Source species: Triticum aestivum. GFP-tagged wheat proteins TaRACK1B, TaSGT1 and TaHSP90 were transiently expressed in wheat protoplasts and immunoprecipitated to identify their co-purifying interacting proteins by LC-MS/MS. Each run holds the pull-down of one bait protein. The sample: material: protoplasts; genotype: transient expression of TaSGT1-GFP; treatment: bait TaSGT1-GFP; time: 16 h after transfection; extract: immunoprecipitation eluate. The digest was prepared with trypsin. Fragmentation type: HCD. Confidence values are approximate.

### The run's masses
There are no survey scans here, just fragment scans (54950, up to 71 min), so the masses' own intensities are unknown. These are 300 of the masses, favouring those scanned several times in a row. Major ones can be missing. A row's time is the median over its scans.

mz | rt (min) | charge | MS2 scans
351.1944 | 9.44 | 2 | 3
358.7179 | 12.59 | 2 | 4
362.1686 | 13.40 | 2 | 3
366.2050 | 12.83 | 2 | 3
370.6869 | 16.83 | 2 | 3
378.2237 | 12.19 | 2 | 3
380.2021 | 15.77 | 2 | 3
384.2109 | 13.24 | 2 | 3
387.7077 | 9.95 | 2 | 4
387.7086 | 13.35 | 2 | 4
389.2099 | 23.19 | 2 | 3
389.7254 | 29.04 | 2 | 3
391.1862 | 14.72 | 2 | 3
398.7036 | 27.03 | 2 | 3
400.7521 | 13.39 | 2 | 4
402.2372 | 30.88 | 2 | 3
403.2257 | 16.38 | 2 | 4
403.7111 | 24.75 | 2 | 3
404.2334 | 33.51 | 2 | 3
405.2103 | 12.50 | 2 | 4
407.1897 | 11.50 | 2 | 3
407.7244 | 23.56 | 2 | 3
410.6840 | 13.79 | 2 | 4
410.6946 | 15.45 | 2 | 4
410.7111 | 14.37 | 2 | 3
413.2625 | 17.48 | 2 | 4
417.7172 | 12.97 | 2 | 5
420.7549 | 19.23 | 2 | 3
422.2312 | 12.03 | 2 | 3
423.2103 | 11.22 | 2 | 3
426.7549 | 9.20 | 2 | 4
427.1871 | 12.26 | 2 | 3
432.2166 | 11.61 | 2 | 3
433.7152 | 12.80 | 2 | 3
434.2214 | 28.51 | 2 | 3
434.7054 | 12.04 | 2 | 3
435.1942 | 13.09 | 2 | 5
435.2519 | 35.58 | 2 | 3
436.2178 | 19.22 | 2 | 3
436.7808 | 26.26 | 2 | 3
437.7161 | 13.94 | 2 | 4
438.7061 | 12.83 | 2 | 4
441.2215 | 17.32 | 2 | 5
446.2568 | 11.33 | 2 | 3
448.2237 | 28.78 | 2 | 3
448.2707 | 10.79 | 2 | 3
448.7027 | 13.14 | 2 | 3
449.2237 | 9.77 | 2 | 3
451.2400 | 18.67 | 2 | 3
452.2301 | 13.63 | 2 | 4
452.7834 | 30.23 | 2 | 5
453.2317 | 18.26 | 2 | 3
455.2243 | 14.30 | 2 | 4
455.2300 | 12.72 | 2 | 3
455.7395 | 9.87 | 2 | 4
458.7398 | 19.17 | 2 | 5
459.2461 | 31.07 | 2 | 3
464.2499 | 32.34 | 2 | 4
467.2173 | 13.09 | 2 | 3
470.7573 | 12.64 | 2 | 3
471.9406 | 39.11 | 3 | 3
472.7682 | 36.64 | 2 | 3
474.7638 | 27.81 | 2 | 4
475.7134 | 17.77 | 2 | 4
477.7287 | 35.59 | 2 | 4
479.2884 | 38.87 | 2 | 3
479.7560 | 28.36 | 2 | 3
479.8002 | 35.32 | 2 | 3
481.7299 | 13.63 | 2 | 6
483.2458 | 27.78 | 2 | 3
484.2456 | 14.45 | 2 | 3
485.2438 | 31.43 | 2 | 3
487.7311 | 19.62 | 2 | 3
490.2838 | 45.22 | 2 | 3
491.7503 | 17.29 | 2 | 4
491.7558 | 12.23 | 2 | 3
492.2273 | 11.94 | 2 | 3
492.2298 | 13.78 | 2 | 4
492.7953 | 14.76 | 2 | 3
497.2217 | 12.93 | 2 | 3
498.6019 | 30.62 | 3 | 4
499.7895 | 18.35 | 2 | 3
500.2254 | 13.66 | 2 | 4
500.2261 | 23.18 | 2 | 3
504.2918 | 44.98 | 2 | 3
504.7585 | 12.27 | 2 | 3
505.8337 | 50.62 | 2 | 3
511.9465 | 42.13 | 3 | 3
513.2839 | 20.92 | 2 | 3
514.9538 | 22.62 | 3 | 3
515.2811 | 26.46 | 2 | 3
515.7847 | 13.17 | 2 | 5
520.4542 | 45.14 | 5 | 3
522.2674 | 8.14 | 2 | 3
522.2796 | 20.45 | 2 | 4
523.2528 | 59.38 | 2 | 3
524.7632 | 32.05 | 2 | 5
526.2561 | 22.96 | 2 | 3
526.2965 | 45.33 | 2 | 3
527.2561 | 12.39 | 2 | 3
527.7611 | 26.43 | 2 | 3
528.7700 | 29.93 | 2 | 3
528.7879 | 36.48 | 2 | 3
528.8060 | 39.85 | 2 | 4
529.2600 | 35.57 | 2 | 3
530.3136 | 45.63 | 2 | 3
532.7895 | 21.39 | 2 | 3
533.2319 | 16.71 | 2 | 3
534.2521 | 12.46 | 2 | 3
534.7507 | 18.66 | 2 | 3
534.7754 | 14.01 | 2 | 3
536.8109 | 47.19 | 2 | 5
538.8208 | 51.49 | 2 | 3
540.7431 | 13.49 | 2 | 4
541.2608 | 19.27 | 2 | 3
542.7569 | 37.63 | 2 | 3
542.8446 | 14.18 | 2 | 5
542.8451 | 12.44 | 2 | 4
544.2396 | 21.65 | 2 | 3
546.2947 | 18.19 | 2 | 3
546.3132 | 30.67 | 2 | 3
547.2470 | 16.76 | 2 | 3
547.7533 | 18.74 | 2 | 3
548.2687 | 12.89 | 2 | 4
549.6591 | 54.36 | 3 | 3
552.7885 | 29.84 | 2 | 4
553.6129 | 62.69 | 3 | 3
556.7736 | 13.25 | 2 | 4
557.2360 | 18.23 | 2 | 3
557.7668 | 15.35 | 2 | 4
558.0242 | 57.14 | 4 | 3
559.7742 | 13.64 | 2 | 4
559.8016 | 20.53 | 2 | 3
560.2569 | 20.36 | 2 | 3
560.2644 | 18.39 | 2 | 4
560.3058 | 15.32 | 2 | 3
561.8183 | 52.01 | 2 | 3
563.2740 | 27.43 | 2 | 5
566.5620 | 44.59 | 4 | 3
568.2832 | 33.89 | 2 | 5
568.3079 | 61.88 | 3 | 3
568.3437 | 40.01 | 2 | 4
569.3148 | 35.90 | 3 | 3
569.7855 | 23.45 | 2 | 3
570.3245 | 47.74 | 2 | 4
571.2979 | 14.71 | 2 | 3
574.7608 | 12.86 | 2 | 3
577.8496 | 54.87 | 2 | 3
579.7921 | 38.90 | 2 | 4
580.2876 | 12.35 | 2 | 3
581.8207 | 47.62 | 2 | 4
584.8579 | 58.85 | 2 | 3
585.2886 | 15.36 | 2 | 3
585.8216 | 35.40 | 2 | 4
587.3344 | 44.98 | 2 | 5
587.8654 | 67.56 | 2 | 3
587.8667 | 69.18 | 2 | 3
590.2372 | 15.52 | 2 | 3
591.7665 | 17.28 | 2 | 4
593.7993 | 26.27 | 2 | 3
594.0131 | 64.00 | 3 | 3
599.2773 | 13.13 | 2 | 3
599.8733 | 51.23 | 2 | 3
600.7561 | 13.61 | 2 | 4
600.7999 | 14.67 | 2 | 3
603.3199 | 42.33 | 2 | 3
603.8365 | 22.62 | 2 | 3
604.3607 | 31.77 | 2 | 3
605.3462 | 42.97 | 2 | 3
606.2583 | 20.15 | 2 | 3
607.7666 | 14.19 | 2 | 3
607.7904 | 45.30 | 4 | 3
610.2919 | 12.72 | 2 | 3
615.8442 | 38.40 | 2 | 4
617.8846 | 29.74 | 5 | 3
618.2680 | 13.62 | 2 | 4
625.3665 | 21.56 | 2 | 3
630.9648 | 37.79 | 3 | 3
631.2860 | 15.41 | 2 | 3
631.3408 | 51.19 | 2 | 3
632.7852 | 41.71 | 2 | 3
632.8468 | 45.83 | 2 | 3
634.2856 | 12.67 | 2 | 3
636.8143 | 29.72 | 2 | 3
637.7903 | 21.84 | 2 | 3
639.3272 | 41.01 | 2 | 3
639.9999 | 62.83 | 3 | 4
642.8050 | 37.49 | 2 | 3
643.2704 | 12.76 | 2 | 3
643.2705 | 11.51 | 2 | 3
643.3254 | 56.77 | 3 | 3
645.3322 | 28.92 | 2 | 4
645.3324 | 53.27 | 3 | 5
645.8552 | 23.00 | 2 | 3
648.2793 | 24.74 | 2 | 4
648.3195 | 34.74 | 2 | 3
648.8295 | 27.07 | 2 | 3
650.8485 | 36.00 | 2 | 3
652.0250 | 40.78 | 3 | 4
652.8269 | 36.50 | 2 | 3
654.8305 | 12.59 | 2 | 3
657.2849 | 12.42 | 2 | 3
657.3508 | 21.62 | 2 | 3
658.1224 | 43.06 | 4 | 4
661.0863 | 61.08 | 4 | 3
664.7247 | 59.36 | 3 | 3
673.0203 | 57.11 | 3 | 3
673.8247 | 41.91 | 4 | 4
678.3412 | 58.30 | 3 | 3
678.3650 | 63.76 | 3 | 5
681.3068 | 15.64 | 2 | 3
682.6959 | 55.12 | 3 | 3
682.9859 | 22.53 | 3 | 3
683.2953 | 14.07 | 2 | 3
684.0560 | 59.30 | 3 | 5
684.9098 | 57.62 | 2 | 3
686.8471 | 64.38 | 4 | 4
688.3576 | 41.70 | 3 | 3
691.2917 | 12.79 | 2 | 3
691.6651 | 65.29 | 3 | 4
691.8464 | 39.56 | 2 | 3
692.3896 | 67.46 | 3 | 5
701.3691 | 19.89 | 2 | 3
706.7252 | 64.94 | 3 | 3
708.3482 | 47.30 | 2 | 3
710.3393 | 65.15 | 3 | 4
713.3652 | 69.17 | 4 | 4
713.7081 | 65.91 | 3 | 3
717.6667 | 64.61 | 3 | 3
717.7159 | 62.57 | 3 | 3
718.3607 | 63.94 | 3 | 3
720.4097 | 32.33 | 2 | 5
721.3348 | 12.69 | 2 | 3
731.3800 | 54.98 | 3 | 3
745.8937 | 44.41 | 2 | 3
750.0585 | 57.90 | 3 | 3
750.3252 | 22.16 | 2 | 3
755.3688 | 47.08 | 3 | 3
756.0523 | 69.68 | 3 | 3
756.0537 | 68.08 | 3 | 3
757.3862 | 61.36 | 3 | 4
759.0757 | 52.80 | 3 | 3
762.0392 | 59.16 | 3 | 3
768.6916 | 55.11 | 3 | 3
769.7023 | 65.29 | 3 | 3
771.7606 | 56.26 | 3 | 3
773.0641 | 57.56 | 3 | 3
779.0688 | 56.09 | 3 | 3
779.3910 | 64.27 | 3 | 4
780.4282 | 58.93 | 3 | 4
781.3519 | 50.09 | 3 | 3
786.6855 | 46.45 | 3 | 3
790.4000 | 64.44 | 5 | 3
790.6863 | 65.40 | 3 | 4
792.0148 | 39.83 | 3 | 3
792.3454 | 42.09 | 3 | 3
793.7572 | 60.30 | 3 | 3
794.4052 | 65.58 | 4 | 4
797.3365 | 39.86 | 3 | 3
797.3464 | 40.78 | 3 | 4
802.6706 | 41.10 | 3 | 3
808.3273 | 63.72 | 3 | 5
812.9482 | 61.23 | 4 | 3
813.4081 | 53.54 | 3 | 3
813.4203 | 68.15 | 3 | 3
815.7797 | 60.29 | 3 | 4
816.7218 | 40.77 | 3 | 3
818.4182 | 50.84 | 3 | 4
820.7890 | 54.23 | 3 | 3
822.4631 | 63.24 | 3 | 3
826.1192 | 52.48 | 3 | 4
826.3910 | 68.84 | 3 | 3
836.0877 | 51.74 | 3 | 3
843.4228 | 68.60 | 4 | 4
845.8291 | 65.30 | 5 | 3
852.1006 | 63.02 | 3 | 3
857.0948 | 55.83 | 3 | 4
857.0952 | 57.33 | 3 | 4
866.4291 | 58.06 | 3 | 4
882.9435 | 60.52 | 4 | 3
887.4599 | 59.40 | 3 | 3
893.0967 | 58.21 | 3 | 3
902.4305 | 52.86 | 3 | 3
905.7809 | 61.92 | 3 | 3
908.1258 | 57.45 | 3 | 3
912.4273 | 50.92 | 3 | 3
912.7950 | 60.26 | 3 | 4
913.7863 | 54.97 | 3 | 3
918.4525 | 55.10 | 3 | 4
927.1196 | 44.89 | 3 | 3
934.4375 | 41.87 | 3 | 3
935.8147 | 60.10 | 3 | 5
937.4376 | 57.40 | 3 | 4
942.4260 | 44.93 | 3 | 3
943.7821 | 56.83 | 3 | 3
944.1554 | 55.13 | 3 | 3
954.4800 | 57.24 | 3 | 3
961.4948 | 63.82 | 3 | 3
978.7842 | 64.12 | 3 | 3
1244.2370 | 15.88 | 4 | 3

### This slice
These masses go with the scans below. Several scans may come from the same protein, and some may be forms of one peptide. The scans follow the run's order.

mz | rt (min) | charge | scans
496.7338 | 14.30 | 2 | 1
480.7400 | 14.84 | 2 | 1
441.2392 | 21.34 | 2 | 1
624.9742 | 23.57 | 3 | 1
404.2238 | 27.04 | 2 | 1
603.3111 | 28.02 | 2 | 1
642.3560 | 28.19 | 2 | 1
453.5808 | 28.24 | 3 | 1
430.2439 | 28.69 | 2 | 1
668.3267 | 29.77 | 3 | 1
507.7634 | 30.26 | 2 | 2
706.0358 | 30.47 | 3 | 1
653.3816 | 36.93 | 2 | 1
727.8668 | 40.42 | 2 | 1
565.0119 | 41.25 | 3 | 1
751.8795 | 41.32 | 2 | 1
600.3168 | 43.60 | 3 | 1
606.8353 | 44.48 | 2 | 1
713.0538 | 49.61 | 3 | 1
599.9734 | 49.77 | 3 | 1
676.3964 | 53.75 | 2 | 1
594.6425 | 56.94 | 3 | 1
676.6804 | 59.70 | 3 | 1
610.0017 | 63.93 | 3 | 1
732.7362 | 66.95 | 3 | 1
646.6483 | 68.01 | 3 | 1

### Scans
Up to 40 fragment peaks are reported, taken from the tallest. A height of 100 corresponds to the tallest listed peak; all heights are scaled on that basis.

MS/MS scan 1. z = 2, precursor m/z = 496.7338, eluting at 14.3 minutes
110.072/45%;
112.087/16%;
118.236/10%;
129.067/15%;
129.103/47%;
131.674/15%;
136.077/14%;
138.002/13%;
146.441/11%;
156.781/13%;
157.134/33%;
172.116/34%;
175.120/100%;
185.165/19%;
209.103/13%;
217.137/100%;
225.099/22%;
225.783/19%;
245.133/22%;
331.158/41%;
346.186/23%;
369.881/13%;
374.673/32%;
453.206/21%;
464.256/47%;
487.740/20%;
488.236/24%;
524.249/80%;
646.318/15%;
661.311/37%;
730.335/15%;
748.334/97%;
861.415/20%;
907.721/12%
Identified fragments: {"217.137": "a2", "175.120": "y1", "748.334": "y6", "524.249": "y4", "110.072": "immonium H", "331.158": "y5²⁺", "661.311": "y5", "374.673": "y6²⁺", "225.099": "internal SH", "245.133": "b2", "453.206": "y3", "861.415": "y7", "112.087": "immonium R-NH3", "730.335": "y6-H2O", "136.077": "immonium Y", "209.103": "internal HA"}
Suggested sequence: MLSHAYDR
Probability: 99%

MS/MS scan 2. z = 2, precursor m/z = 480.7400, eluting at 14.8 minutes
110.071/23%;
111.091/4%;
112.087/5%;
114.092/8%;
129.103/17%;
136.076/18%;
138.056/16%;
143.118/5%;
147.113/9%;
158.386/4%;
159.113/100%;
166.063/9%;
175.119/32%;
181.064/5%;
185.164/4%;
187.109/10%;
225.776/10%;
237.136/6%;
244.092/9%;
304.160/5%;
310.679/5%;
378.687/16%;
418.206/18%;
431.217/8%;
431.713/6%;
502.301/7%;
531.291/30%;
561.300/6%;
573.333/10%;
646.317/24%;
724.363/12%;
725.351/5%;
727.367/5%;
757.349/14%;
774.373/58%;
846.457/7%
Identified fragments: {"159.113": "a2", "774.373": "y6", "175.119": "y1", "531.291": "y4", "646.317": "y5", "418.206": "y3", "378.687": "y6-H2O²⁺", "757.349": "y6-NH3", "187.109": "b2", "244.092": "internal QD", "112.087": "immonium R-NH3", "304.160": "y2"}
Suggested sequence: SVQDINER
Probability: 98%

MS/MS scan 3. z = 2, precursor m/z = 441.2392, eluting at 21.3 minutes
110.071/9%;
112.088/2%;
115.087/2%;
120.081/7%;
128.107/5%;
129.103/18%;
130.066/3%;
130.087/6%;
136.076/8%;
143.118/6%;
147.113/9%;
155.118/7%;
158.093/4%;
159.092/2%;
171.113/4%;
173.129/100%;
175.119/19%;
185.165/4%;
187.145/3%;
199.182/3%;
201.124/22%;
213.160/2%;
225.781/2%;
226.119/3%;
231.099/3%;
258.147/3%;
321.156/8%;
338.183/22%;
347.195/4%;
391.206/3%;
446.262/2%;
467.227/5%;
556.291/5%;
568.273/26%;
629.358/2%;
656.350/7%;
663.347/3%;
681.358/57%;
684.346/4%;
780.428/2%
Identified fragments: {"173.129": "a2", "681.358": "y5", "568.273": "y4", "338.183": "y2", "201.124": "b2", "175.119": "y1", "136.076": "immonium Y", "321.156": "y2-NH3", "467.227": "y3", "185.165": "internal VI-CO", "158.093": "y1-NH3", "663.347": "y5-H2O", "231.099": "internal TE", "780.428": "y6", "213.160": "internal VI", "112.088": "immonium R-NH3"}
Suggested sequence: TVITEYR
Probability: 99%

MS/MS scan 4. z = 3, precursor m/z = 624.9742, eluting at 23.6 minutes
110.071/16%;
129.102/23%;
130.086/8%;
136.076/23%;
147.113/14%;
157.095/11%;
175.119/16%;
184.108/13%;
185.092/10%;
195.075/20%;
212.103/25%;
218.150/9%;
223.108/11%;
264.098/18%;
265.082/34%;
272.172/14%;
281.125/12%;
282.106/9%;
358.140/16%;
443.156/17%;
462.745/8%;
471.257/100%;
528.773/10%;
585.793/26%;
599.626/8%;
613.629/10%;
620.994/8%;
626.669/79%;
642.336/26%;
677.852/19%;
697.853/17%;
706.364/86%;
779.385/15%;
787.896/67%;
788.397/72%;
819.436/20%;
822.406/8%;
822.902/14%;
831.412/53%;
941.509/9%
Identified fragments: {"471.257": "y7²⁺", "706.364": "y12²⁺", "788.397": "y13²⁺ M+1", "787.896": "y13²⁺", "831.412": "y14²⁺", "642.336": "y10²⁺", "585.793": "y9²⁺", "212.103": "b2", "136.076": "immonium Y", "195.075": "b2-NH3", "677.852": "y11²⁺", "697.853": "y12-NH3²⁺", "110.071": "immonium H", "175.119": "y1", "779.385": "y13-NH3²⁺", "822.902": "y14-NH3²⁺", "272.172": "y2", "184.108": "a2", "281.125": "b3-H2O", "185.092": "internal PS", "528.773": "y8²⁺", "941.509": "y7", "282.106": "b3-NH3", "822.406": "y14-H2O²⁺", "462.745": "y7-NH3²⁺"}
Suggested sequence: NPSYGALNDHQFTRPR
Probability: 99%

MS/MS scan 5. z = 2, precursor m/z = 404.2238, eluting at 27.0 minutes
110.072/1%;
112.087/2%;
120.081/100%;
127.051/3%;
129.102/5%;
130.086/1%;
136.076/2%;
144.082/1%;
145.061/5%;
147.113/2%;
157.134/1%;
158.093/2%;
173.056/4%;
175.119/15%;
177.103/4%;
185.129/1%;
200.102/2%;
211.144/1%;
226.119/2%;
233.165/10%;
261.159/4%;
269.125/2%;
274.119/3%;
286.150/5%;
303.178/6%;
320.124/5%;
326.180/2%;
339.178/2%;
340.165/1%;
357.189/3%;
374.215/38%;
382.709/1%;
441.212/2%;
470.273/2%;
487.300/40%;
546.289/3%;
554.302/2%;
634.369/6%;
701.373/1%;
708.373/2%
Identified fragments: {"129.102": "a2", "441.212": "y3", "147.113": "y1", "136.076": "immonium Y", "708.373": "y6", "326.180": "y5²⁺", "554.302": "y4", "130.086": "y1-NH3"}
Suggested sequence: VGPLYMK
Probability: 90%

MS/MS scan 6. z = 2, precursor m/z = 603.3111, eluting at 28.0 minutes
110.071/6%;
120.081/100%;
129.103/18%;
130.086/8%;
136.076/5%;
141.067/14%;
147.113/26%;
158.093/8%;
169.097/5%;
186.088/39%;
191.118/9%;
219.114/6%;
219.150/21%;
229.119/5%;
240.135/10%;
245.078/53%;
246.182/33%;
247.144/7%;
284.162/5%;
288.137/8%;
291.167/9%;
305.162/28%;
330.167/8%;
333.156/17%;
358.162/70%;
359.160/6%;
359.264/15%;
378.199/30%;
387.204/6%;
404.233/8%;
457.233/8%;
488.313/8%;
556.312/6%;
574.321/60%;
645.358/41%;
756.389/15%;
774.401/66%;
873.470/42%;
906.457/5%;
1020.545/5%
Identified fragments: {"120.081": "immonium F", "774.401": "y8", "574.321": "y6", "873.470": "y9", "645.358": "y7", "186.088": "b3", "378.199": "y4", "305.162": "a4", "147.113": "y1", "219.150": "internal FV-CO", "129.103": "y1-H2O", "333.156": "b4", "756.389": "y8-H2O", "291.167": "y3", "191.118": "internal AF-CO", "158.093": "a3", "130.086": "y1-NH3", "247.144": "internal FV", "219.114": "internal AF", "556.312": "y6-H2O", "1020.545": "y10", "284.162": "internal PVS", "229.119": "internal VE", "169.097": "internal AP"}
Suggested sequence: GGAFVEAPVSGSK
Probability: 99%

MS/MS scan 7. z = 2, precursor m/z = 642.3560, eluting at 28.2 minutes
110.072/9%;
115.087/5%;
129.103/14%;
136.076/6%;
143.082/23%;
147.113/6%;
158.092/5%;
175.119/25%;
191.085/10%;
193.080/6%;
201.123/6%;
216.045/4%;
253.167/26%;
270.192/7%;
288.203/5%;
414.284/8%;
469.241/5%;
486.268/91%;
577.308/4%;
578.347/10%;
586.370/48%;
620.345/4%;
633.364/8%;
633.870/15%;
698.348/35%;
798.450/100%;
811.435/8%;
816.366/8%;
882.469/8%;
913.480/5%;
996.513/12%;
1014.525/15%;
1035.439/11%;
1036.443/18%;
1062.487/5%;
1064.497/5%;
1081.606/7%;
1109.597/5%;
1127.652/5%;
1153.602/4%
Identified fragments: {"798.450": "y7", "486.268": "b4", "586.370": "y5", "698.348": "b6", "253.167": "b2-NH3", "175.119": "y1", "1014.525": "y9", "996.513": "b9", "811.435": "b7", "882.469": "b8", "270.192": "b2", "1081.606": "a10", "158.092": "y1-NH3", "913.480": "y8", "469.241": "b4-NH3", "1109.597": "b10", "288.203": "y2", "577.308": "y10-NH3²⁺", "1153.602": "y10-NH3"}
Suggested sequence: IRTDPDLANLR
Probability: 99%

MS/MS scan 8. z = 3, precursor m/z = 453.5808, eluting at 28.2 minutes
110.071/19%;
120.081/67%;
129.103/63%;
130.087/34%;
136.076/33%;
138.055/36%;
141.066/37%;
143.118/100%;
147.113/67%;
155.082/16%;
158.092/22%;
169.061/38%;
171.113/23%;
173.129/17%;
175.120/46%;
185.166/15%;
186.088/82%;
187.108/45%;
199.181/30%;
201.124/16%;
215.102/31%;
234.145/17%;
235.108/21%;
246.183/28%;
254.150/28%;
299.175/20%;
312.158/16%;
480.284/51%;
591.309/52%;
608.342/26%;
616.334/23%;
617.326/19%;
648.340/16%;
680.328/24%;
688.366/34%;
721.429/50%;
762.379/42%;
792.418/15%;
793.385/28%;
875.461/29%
Identified fragments: {"143.118": "a2", "175.120": "y1", "762.379": "y6", "875.461": "y7", "171.113": "b2", "158.092": "y1-NH3", "648.340": "y5"}
Suggested sequence: GIDVVLNEESKR
Probability: 90%

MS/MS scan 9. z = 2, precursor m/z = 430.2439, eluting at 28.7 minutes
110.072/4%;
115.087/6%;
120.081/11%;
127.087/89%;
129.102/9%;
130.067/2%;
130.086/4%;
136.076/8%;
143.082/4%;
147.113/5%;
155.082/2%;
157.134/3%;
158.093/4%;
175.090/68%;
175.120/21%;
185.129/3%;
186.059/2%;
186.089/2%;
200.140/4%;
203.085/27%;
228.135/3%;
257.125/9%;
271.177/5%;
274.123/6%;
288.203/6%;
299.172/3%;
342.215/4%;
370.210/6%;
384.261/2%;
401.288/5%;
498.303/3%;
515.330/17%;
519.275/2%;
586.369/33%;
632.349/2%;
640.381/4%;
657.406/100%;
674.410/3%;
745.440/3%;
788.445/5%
Identified fragments: {"657.406": "y6", "175.090": "a2", "586.369": "y5", "203.085": "b2", "175.120": "y1", "515.330": "y4", "257.125": "internal AAN", "274.123": "b3", "370.210": "internal AANL", "115.087": "internal AA-CO", "288.203": "y2", "788.445": "y7", "401.288": "y3", "271.177": "y2-NH3", "200.140": "internal NL-CO", "640.381": "y6-NH3", "143.082": "internal AA", "158.093": "y1-NH3", "299.172": "internal ANL", "228.135": "internal NL", "498.303": "y4-NH3", "186.089": "internal AN", "384.261": "y3-NH3"}
Suggested sequence: AMAANLLR
Probability: 99%

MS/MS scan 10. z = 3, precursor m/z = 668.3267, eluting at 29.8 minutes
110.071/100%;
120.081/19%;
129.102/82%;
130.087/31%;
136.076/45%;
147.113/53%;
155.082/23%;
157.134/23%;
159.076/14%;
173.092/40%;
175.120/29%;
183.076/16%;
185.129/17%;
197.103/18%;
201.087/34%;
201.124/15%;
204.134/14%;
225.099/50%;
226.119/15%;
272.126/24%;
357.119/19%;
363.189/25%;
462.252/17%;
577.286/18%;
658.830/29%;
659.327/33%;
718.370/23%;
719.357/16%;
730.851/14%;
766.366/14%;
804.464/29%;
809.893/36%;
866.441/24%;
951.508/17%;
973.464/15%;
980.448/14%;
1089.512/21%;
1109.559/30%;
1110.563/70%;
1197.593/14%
Identified fragments: {"110.071": "immonium H", "129.102": "y1-H2O", "147.113": "y1", "173.092": "a2", "809.893": "y14²⁺", "201.087": "b2", "130.087": "y1-NH3", "363.189": "y3", "272.126": "b3", "866.441": "y15²⁺", "157.134": "internal AL-CO", "1089.512": "y9", "120.081": "immonium F", "577.286": "y5", "185.129": "internal AL", "462.252": "y4", "183.076": "b2-H2O", "201.124": "internal LS", "159.076": "internal SA", "766.366": "y13²⁺", "730.851": "y12²⁺"}
Suggested sequence: EAALSADQKFDHIDVSEK
Probability: 99%

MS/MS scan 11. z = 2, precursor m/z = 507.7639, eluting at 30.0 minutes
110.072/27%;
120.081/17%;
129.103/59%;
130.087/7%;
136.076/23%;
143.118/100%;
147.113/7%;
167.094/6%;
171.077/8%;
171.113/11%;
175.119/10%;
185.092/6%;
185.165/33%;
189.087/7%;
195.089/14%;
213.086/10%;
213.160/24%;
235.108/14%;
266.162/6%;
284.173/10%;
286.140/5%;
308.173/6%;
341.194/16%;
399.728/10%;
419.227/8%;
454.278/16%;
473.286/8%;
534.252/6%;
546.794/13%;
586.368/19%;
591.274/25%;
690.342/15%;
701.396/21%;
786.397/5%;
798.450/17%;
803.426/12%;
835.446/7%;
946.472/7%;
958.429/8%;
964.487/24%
Compared with scan 7, the neutral mass is about 269.18 Da lighter. Recurring here: scan 7's y1, y5 and y7.
Identified fragments: {"701.396": "y6", "586.368": "y5", "798.450": "y7", "399.728": "y7²⁺", "175.119": "y1", "473.286": "y4", "189.087": "a2", "286.140": "a3"}
Suggested sequence: TDPDLANLR
Probability: 99%

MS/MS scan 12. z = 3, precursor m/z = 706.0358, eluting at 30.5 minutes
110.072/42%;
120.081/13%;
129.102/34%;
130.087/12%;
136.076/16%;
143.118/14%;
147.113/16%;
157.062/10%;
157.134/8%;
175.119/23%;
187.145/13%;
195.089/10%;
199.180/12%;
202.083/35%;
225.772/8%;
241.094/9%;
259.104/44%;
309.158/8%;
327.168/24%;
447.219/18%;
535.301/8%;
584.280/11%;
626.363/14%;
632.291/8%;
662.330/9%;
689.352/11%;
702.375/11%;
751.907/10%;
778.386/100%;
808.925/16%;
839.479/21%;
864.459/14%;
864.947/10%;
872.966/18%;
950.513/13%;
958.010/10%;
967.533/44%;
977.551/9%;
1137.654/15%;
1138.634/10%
Identified fragments: {"778.386": "y7", "259.104": "b3", "110.072": "immonium H", "202.083": "b2", "129.102": "y1-H2O", "447.219": "y4", "872.966": "y16²⁺", "147.113": "y1", "808.925": "y15²⁺", "130.087": "y1-NH3", "584.280": "y5", "702.375": "y13²⁺", "751.907": "y14²⁺", "958.010": "y18²⁺", "195.089": "internal HG", "241.094": "b3-H2O"}
Suggested sequence: SNGIQNVLALRGDPPHGQDK
Probability: 99%

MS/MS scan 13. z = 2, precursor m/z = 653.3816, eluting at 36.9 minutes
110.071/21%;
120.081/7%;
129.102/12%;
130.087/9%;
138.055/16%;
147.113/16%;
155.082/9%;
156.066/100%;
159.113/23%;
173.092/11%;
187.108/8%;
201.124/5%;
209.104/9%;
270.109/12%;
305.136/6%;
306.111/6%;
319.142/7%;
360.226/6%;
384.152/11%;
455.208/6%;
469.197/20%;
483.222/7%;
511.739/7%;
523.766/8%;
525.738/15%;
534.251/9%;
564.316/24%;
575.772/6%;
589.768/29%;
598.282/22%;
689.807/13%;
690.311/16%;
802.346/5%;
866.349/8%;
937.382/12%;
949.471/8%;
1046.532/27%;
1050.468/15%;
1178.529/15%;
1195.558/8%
Identified fragments: {"110.071": "immonium H", "147.113": "y1", "129.102": "y1-H2O", "209.104": "b2", "130.087": "y1-NH3", "305.136": "b3-H2O"}
Suggested sequence: HANPVLLVSDIK
Probability: 60%

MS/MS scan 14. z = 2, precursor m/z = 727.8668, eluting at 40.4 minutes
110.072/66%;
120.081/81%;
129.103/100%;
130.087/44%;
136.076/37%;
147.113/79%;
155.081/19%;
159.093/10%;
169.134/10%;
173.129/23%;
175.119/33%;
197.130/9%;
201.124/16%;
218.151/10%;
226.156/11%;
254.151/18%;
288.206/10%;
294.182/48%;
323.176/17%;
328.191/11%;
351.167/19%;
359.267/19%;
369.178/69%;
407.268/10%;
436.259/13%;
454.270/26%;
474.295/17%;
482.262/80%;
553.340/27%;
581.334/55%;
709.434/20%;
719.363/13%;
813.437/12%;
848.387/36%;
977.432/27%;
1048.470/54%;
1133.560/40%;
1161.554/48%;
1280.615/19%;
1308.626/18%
Identified fragments: {"129.103": "y1-H2O", "120.081": "immonium F", "147.113": "y1", "1048.470": "b10", "294.182": "y2", "1161.554": "b11", "130.087": "y1-NH3", "1133.560": "a11", "848.387": "b8", "977.432": "b9", "173.129": "a2", "1308.626": "b12", "201.124": "b2", "719.363": "parent-NH3²⁺", "407.268": "y3"}
Suggested sequence: SLGGRDFDEALFK
Probability: 98%

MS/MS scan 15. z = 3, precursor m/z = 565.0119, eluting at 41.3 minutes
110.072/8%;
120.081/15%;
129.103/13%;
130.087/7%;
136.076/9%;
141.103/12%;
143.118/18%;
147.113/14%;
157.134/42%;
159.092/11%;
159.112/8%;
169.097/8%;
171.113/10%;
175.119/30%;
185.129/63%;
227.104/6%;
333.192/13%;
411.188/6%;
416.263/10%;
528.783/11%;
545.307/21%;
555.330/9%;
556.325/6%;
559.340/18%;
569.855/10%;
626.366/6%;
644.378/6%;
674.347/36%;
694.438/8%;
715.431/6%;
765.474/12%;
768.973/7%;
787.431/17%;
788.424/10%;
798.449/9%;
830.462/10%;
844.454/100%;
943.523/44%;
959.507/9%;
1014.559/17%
Identified fragments: {"175.119": "y1", "559.340": "parent-NH3³⁺", "765.474": "y7-NH3", "569.855": "y11²⁺", "798.449": "b8", "555.330": "b5", "694.438": "y6-NH3", "768.973": "y15²⁺", "626.366": "b6"}
Suggested sequence: RAVIDAATIAGLRPLR
Probability: 90%
Another precursor seems to contribute: LAVGLEELQR, 2+, precursor 564.32. Ions: b2 185.129, y3 416.263, y4 545.307, y5 674.347, y6 787.431, y7 844.454, y8 943.523, y9 1014.559

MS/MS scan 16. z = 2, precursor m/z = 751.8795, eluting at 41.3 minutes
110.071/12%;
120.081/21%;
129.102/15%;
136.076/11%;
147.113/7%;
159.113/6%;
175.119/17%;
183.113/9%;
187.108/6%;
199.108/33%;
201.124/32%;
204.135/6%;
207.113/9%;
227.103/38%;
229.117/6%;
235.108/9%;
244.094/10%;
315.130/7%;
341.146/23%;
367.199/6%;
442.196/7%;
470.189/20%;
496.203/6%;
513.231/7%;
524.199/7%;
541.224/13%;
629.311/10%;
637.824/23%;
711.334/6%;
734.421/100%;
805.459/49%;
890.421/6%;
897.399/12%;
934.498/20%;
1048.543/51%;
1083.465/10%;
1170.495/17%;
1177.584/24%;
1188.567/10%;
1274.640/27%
Identified fragments: {"734.421": "y6", "1048.543": "y9", "805.459": "y7", "227.103": "internal PE", "199.108": "internal PT", "201.124": "a2", "1274.640": "y11", "1177.584": "y10", "637.824": "y11²⁺", "341.146": "internal PEN", "120.081": "immonium F", "934.498": "y8", "470.189": "internal PENE", "175.119": "y1", "541.224": "internal PENEA", "629.311": "y11-NH3²⁺", "244.094": "internal EN", "315.130": "internal NEA", "229.117": "b2"}
Suggested sequence: EVPENEAPTTFLR
Probability: 99%
Another precursor seems to contribute: FSVSGEGEGDATYGK, 2+, precursor 752.33. Ions: y1 147.113, y2 204.135, b2 235.108, y3 367.199, y7 711.334, y9 897.399, y11 1083.465, y12 1170.495

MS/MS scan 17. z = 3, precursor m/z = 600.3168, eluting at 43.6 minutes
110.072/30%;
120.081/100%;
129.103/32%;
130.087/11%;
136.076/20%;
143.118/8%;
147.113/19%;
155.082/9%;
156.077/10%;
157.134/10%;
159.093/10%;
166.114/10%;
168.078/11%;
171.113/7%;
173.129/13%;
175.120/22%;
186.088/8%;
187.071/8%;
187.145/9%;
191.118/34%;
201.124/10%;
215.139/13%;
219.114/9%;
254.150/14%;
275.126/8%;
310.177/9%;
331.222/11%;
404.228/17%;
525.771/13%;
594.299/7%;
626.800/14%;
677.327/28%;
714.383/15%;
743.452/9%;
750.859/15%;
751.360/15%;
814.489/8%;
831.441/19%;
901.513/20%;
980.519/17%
Identified fragments: {"120.081": "immonium F", "129.103": "y1-H2O", "110.072": "immonium H", "136.076": "immonium Y", "147.113": "y1", "714.383": "y6", "130.087": "y1-NH3", "310.177": "y2"}
Suggested sequence: LFHETTATALAYGIYK
Probability: 60%

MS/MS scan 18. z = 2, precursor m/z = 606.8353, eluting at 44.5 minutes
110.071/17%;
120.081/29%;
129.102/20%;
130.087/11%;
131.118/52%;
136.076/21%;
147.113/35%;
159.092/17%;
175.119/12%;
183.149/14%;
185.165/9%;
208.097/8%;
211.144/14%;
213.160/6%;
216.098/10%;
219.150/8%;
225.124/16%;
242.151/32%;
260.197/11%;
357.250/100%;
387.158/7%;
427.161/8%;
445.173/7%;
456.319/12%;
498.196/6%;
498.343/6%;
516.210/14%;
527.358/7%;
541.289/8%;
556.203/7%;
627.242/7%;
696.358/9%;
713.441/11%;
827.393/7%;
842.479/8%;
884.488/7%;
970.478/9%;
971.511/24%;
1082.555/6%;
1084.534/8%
Identified fragments: {"357.250": "y3", "147.113": "y1", "242.151": "b2", "129.102": "y1-H2O", "159.092": "immonium W", "225.124": "b2-NH3", "516.210": "internal EEWA", "211.144": "internal PL", "183.149": "internal PL-CO", "456.319": "y4", "260.197": "y2", "130.087": "y1-NH3", "713.441": "y6", "427.161": "internal EEW-H2O", "842.479": "y7", "541.289": "y9-H2O²⁺", "527.358": "y5", "445.173": "internal EEW", "1082.555": "y9-NH3"}
Suggested sequence: LQEEWAVPLK
Probability: 99%

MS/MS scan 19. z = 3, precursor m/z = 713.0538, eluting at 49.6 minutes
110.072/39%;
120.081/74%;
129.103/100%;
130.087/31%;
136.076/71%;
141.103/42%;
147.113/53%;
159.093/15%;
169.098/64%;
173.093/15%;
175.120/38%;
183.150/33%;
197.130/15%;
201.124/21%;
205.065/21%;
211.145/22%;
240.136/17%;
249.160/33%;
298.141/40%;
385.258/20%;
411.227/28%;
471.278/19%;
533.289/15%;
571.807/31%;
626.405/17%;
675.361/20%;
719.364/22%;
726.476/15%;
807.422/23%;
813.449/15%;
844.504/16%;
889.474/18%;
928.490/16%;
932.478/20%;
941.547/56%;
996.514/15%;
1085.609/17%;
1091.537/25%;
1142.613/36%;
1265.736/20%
Identified fragments: {"129.103": "y1-H2O", "147.113": "y1", "298.141": "internal PAE", "1142.613": "y10", "183.150": "a2", "571.807": "y10²⁺", "130.087": "y1-NH3", "411.227": "b4", "807.422": "y15²⁺", "211.145": "b2", "932.478": "y8", "675.361": "y19³⁺", "928.490": "y17²⁺"}
Suggested sequence: IPAEITAALDPIKDNEEAVK
Probability: 90%
Another precursor seems to contribute: M[Oxidation]GESDGIWAWTR, 2+, precursor 712.82. Ions: y1 175.120, b2 205.065, y4 533.289, y5 719.364, y7 889.474, y9 1091.537

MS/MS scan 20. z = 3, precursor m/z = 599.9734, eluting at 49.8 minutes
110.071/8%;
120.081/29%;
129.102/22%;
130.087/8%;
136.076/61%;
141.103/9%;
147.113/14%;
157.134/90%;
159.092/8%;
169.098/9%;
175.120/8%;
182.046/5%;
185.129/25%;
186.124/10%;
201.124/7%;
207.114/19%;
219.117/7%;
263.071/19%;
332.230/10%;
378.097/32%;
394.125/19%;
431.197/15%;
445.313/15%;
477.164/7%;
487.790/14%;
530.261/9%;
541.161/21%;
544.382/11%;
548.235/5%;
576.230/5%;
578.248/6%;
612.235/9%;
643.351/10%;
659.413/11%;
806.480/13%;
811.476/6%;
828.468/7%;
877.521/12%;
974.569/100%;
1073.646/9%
Identified fragments: {"974.569": "y9", "157.134": "a2", "136.076": "immonium Y", "378.097": "internal DDM[Oxidation]", "120.081": "immonium F", "185.129": "b2", "129.102": "y1-H2O", "541.161": "internal YDDM[Oxidation]", "394.125": "internal YDD", "263.071": "internal DM[Oxidation]", "445.313": "y4", "431.197": "internal PAFD", "147.113": "y1", "487.790": "y9²⁺", "806.480": "y7", "877.521": "y8", "544.382": "y5", "659.413": "y6", "332.230": "y3", "643.351": "internal PAFDVL", "186.124": "internal GK", "141.103": "internal PA-CO", "169.098": "internal PA", "530.261": "internal PAFDV", "1073.646": "y10", "130.087": "y1-NH3", "477.164": "internal DDM[Oxidation]V", "578.248": "b5"}
Suggested sequence: ALYDDM[Oxidation]VPAFDVLGKK
Probability: 99%

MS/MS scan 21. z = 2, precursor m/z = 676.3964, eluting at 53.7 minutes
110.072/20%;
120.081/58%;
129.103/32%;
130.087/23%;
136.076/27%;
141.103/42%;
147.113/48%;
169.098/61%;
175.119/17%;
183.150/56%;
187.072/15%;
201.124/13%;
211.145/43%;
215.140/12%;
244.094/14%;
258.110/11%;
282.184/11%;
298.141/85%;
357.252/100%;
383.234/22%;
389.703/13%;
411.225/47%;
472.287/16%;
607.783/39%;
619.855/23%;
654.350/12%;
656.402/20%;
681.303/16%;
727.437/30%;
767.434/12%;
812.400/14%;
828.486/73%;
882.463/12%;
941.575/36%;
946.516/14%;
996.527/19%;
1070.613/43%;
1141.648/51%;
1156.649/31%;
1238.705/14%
Relative to scan 19, the neutral mass is about 785.36 Da lighter. Shared peaks include that scan's b2, b4 and y1. Moved by the same mass: scan 19's y10 to 357.252 (y3 here).
Identified fragments: {"357.252": "y3", "298.141": "internal PAE", "828.486": "y8", "169.098": "internal PA", "183.150": "a2", "1141.648": "y11", "147.113": "y1", "411.225": "b4", "211.145": "b2", "1070.613": "y10", "141.103": "internal PA-CO", "941.575": "y9", "129.103": "y1-H2O", "727.437": "y7", "619.855": "y12²⁺", "130.087": "y1-NH3", "656.402": "y6", "1238.705": "y12", "215.140": "internal IT", "767.434": "b8", "282.184": "b3"}
Suggested sequence: IPAEITAALDPIK
Probability: 99%

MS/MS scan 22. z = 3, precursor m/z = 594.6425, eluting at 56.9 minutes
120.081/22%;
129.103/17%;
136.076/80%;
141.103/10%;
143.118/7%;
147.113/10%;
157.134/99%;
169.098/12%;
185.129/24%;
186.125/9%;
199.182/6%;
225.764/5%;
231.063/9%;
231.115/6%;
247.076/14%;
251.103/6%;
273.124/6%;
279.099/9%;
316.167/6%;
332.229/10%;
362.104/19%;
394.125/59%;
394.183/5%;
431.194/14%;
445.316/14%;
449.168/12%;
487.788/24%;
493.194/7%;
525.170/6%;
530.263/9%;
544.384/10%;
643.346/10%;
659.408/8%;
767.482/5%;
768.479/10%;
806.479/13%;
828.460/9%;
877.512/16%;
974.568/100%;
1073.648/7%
Compared with scan 20, this peptide measures about 15.99 Da lighter. The peaks in common include that scan's y4, y5, y6, y7, y8, y9, y9²⁺ and y10.
Identified fragments: {"974.568": "y9", "157.134": "a2", "136.076": "immonium Y", "394.125": "internal YDD", "487.788": "y9²⁺", "185.129": "b2", "120.081": "immonium F", "362.104": "internal DDM", "129.103": "y1-H2O", "877.512": "y8", "445.316": "y4", "431.194": "internal PAFD", "247.076": "internal DM", "806.479": "y7", "169.098": "internal PA", "643.346": "internal PAFDVL", "332.229": "y3", "544.384": "y5", "141.103": "internal PA-CO", "147.113": "y1", "530.263": "internal PAFDV", "231.063": "internal DD", "186.125": "internal GK", "279.099": "internal YD", "659.408": "y6", "1073.648": "y10", "316.167": "internal PAF", "251.103": "internal YD-CO", "231.115": "internal MV"}
Suggested sequence: ALYDDMVPAFDVLGKK
Probability: 99%

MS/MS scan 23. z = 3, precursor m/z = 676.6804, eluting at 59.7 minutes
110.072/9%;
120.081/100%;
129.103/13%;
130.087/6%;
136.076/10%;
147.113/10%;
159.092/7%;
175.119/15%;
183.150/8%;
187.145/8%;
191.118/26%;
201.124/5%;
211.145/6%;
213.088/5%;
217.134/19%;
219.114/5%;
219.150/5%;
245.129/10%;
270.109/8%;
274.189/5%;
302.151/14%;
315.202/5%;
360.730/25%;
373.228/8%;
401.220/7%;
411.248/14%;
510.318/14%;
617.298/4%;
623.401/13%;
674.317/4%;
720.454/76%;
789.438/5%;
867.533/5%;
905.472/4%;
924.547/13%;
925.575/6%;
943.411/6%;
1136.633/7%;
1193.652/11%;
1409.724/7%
Identified fragments: {"120.081": "immonium F", "720.454": "y6", "191.118": "a2", "360.730": "y6²⁺", "217.134": "internal FP-CO", "175.119": "y1", "411.248": "y3", "510.318": "y4", "302.151": "internal PFG", "623.401": "y5", "924.547": "y8", "1193.652": "y11", "245.129": "internal FP", "110.072": "immonium H", "183.150": "internal PL-CO", "270.109": "internal GPD", "401.220": "internal PFGV", "1136.633": "y10", "1409.724": "y13", "211.145": "internal PL", "274.189": "y2", "213.088": "internal PD", "219.114": "b2", "617.298": "internal PFGVSE", "905.472": "y17²⁺"}
Suggested sequence: AFPFGVSEGPDGFPLVHVR
Probability: 99%

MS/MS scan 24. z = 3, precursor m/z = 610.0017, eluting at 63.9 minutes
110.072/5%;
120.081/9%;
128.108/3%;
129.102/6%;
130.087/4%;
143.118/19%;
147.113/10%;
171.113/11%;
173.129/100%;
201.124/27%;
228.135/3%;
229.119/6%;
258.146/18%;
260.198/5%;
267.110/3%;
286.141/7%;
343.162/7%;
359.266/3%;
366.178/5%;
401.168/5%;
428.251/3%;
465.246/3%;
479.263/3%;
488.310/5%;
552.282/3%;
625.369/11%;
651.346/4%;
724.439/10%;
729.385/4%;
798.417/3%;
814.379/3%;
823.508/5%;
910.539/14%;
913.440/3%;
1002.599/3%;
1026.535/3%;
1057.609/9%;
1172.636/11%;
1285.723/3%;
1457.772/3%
Identified fragments: {"173.129": "a2", "201.124": "b2", "143.118": "internal LG-CO", "258.146": "b3", "910.539": "y8", "625.369": "y5", "171.113": "internal LG", "1172.636": "y10", "724.439": "y6", "147.113": "y1", "120.081": "immonium F", "1057.609": "y9", "286.141": "internal LGD", "343.162": "internal GLGD", "129.102": "y1-H2O", "229.119": "internal DL", "366.178": "internal VHE", "823.508": "y7", "260.198": "y2", "488.310": "y4", "401.168": "internal GDLD", "110.072": "immonium H", "130.087": "y1-NH3", "729.385": "y13²⁺", "228.135": "internal GLG", "465.246": "internal VVHE", "428.251": "b5", "267.110": "internal HE", "359.266": "y3", "1285.723": "y11", "479.263": "internal HEVL", "1457.772": "y13"}
Suggested sequence: SLGLGDLDFSVVHEVLK
Probability: 99%

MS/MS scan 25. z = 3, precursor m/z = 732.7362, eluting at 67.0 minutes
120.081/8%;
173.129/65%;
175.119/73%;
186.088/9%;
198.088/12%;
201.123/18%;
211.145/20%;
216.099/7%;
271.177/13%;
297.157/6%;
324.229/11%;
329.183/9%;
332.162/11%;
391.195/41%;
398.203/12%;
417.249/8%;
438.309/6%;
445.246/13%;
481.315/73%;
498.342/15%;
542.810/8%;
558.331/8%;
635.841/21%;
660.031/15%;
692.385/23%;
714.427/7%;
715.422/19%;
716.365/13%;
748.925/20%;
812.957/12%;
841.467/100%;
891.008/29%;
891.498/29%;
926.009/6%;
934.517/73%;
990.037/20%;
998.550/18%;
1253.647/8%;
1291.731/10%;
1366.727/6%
Identified fragments: {"841.467": "y15²⁺", "175.119": "y1", "934.517": "y17²⁺", "173.129": "a2", "391.195": "y3", "891.008": "y16²⁺", "692.385": "y12²⁺", "635.841": "y11²⁺", "211.145": "internal PL", "990.037": "y18-NH3²⁺", "748.925": "y13²⁺", "998.550": "y18²⁺", "201.123": "b2", "716.365": "y6", "198.088": "internal QS-H2O", "812.957": "y14²⁺", "398.203": "b4-H2O", "186.088": "internal GQ", "329.183": "b3", "1253.647": "y11-NH3", "542.810": "y9²⁺", "216.099": "internal QS", "926.009": "y17-NH3²⁺", "1366.727": "y12-NH3"}
Suggested sequence: SLQSVGQIIGEVLRPLDSER
Probability: 99%

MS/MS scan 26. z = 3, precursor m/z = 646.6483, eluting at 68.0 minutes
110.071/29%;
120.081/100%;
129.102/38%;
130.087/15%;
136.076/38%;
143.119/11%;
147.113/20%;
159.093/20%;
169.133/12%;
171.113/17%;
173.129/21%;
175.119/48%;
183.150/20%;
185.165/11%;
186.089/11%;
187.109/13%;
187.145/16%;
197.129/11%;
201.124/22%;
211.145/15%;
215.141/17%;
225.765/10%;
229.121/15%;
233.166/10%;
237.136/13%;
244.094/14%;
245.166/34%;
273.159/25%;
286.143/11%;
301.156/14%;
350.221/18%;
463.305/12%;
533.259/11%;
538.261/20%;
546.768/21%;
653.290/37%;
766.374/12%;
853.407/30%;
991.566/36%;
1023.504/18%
Identified fragments: no assignments
Suggested sequence: not identified

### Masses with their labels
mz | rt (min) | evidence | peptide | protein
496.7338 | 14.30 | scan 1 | MLSHAYDR | Uncharacterized protein (A0A3B5ZQY5)
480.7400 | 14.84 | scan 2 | SVQDINER | Methylenetetrahydrofolate reductase (W5FX66)
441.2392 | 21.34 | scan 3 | TVITEYR | AAA+ ATPase domain-containing protein (A0A0C4BKL3)
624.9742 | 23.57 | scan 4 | NPSYGALNDHQFTRPR | Methylenetetrahydrofolate reductase (W5FX66)
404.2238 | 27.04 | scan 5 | VGPLYMK | PDZ domain-containing protein (A0A7H4LGA4)
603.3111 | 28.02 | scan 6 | GGAFVEAPVSGSK | Uncharacterized protein (A0A3B6PL34)
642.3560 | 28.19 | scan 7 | IRTDPDLANLR | PDZ domain-containing protein (A0A7H4LGA4)
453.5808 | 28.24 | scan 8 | GIDVVLNEESKR | Uncharacterized protein (A0A3B5ZQY5)
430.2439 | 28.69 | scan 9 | AMAANLLR | Uncharacterized protein (A0A3B6PL34)
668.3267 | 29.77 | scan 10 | EAALSADQKFDHIDVSEK | Uncharacterized protein (A0A3B5ZQY5)
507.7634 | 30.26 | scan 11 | TDPDLANLR | PDZ domain-containing protein (A0A7H4LGA4)
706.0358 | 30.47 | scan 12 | SNGIQNVLALRGDPPHGQDK | Methylenetetrahydrofolate reductase (W5FX66)
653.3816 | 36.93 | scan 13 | HANPVLLVSDIK (uncertain) | Uncharacterized protein (A0A3B5ZQY5), if the peptide is right
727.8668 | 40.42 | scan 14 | SLGGRDFDEALFK | Uncharacterized protein (A0A3B5ZQY5)
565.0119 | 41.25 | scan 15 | RAVIDAATIAGLRPLR | Uncharacterized protein (A0A3B5ZQY5)
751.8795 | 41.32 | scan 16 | EVPENEAPTTFLR | Oxygen-dependent coproporphyrinogen-III oxidase, chloroplastic (A0A9R1JI63)
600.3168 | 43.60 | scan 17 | LFHETTATALAYGIYK (uncertain) | Uncharacterized protein (A0A3B5ZQY5), if the peptide is right
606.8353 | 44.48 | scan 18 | LQEEWAVPLK | Methylenetetrahydrofolate reductase (W5FX66)
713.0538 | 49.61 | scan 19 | IPAEITAALDPIKDNEEAVK | Methylenetetrahydrofolate reductase (W5FX66)
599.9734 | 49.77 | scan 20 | ALYDDM[Oxidation]VPAFDVLGKK | Uncharacterized protein (A0A3B6PL34)
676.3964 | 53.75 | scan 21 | IPAEITAALDPIK | Methylenetetrahydrofolate reductase (W5FX66)
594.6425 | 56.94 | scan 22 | ALYDDMVPAFDVLGKK | Uncharacterized protein (A0A3B6PL34)
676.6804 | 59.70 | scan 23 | AFPFGVSEGPDGFPLVHVR | a variant or close relative of Uncharacterized protein (A0A3B5ZQY5)
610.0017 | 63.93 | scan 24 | SLGLGDLDFSVVHEVLK | a variant or close relative of Uncharacterized protein (A0A3B6PL34)
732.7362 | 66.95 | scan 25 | SLQSVGQIIGEVLRPLDSER | AAA+ ATPase domain-containing protein (A0A0C4BKL3)
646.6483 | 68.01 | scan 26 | unassigned | -

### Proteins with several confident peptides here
- Scans 1, 8, 10, 14, 15 and 23: 6 peptides of Uncharacterized protein (A0A3B5ZQY5) or of its close relatives. Scans 13 and 17 may belong here too.
- Scans 2, 4, 12, 18, 19 and 21: 6 peptides of Methylenetetrahydrofolate reductase (LOC123105606, W5FX66). These scans cover residues 101-120, 241-260, 359-374 and 380-397 of its 594 residues.
- Scans 3 and 25: 2 peptides of AAA+ ATPase domain-containing protein (LOC123165042, A0A0C4BKL3). These scans cover residues 14-20 and 56-75 of its 400 residues.
- Scans 5, 7 and 11: 3 peptides of PDZ domain-containing protein (CAMPLR22A2D_LOCUS2252, A0A7H4LGA4). These scans cover residues 148-154 and 279-289 of its 336 residues.
- Scans 6, 9, 20, 22 and 24: 4 peptides of Uncharacterized protein (LOC123136555, A0A3B6PL34) or of its close relatives.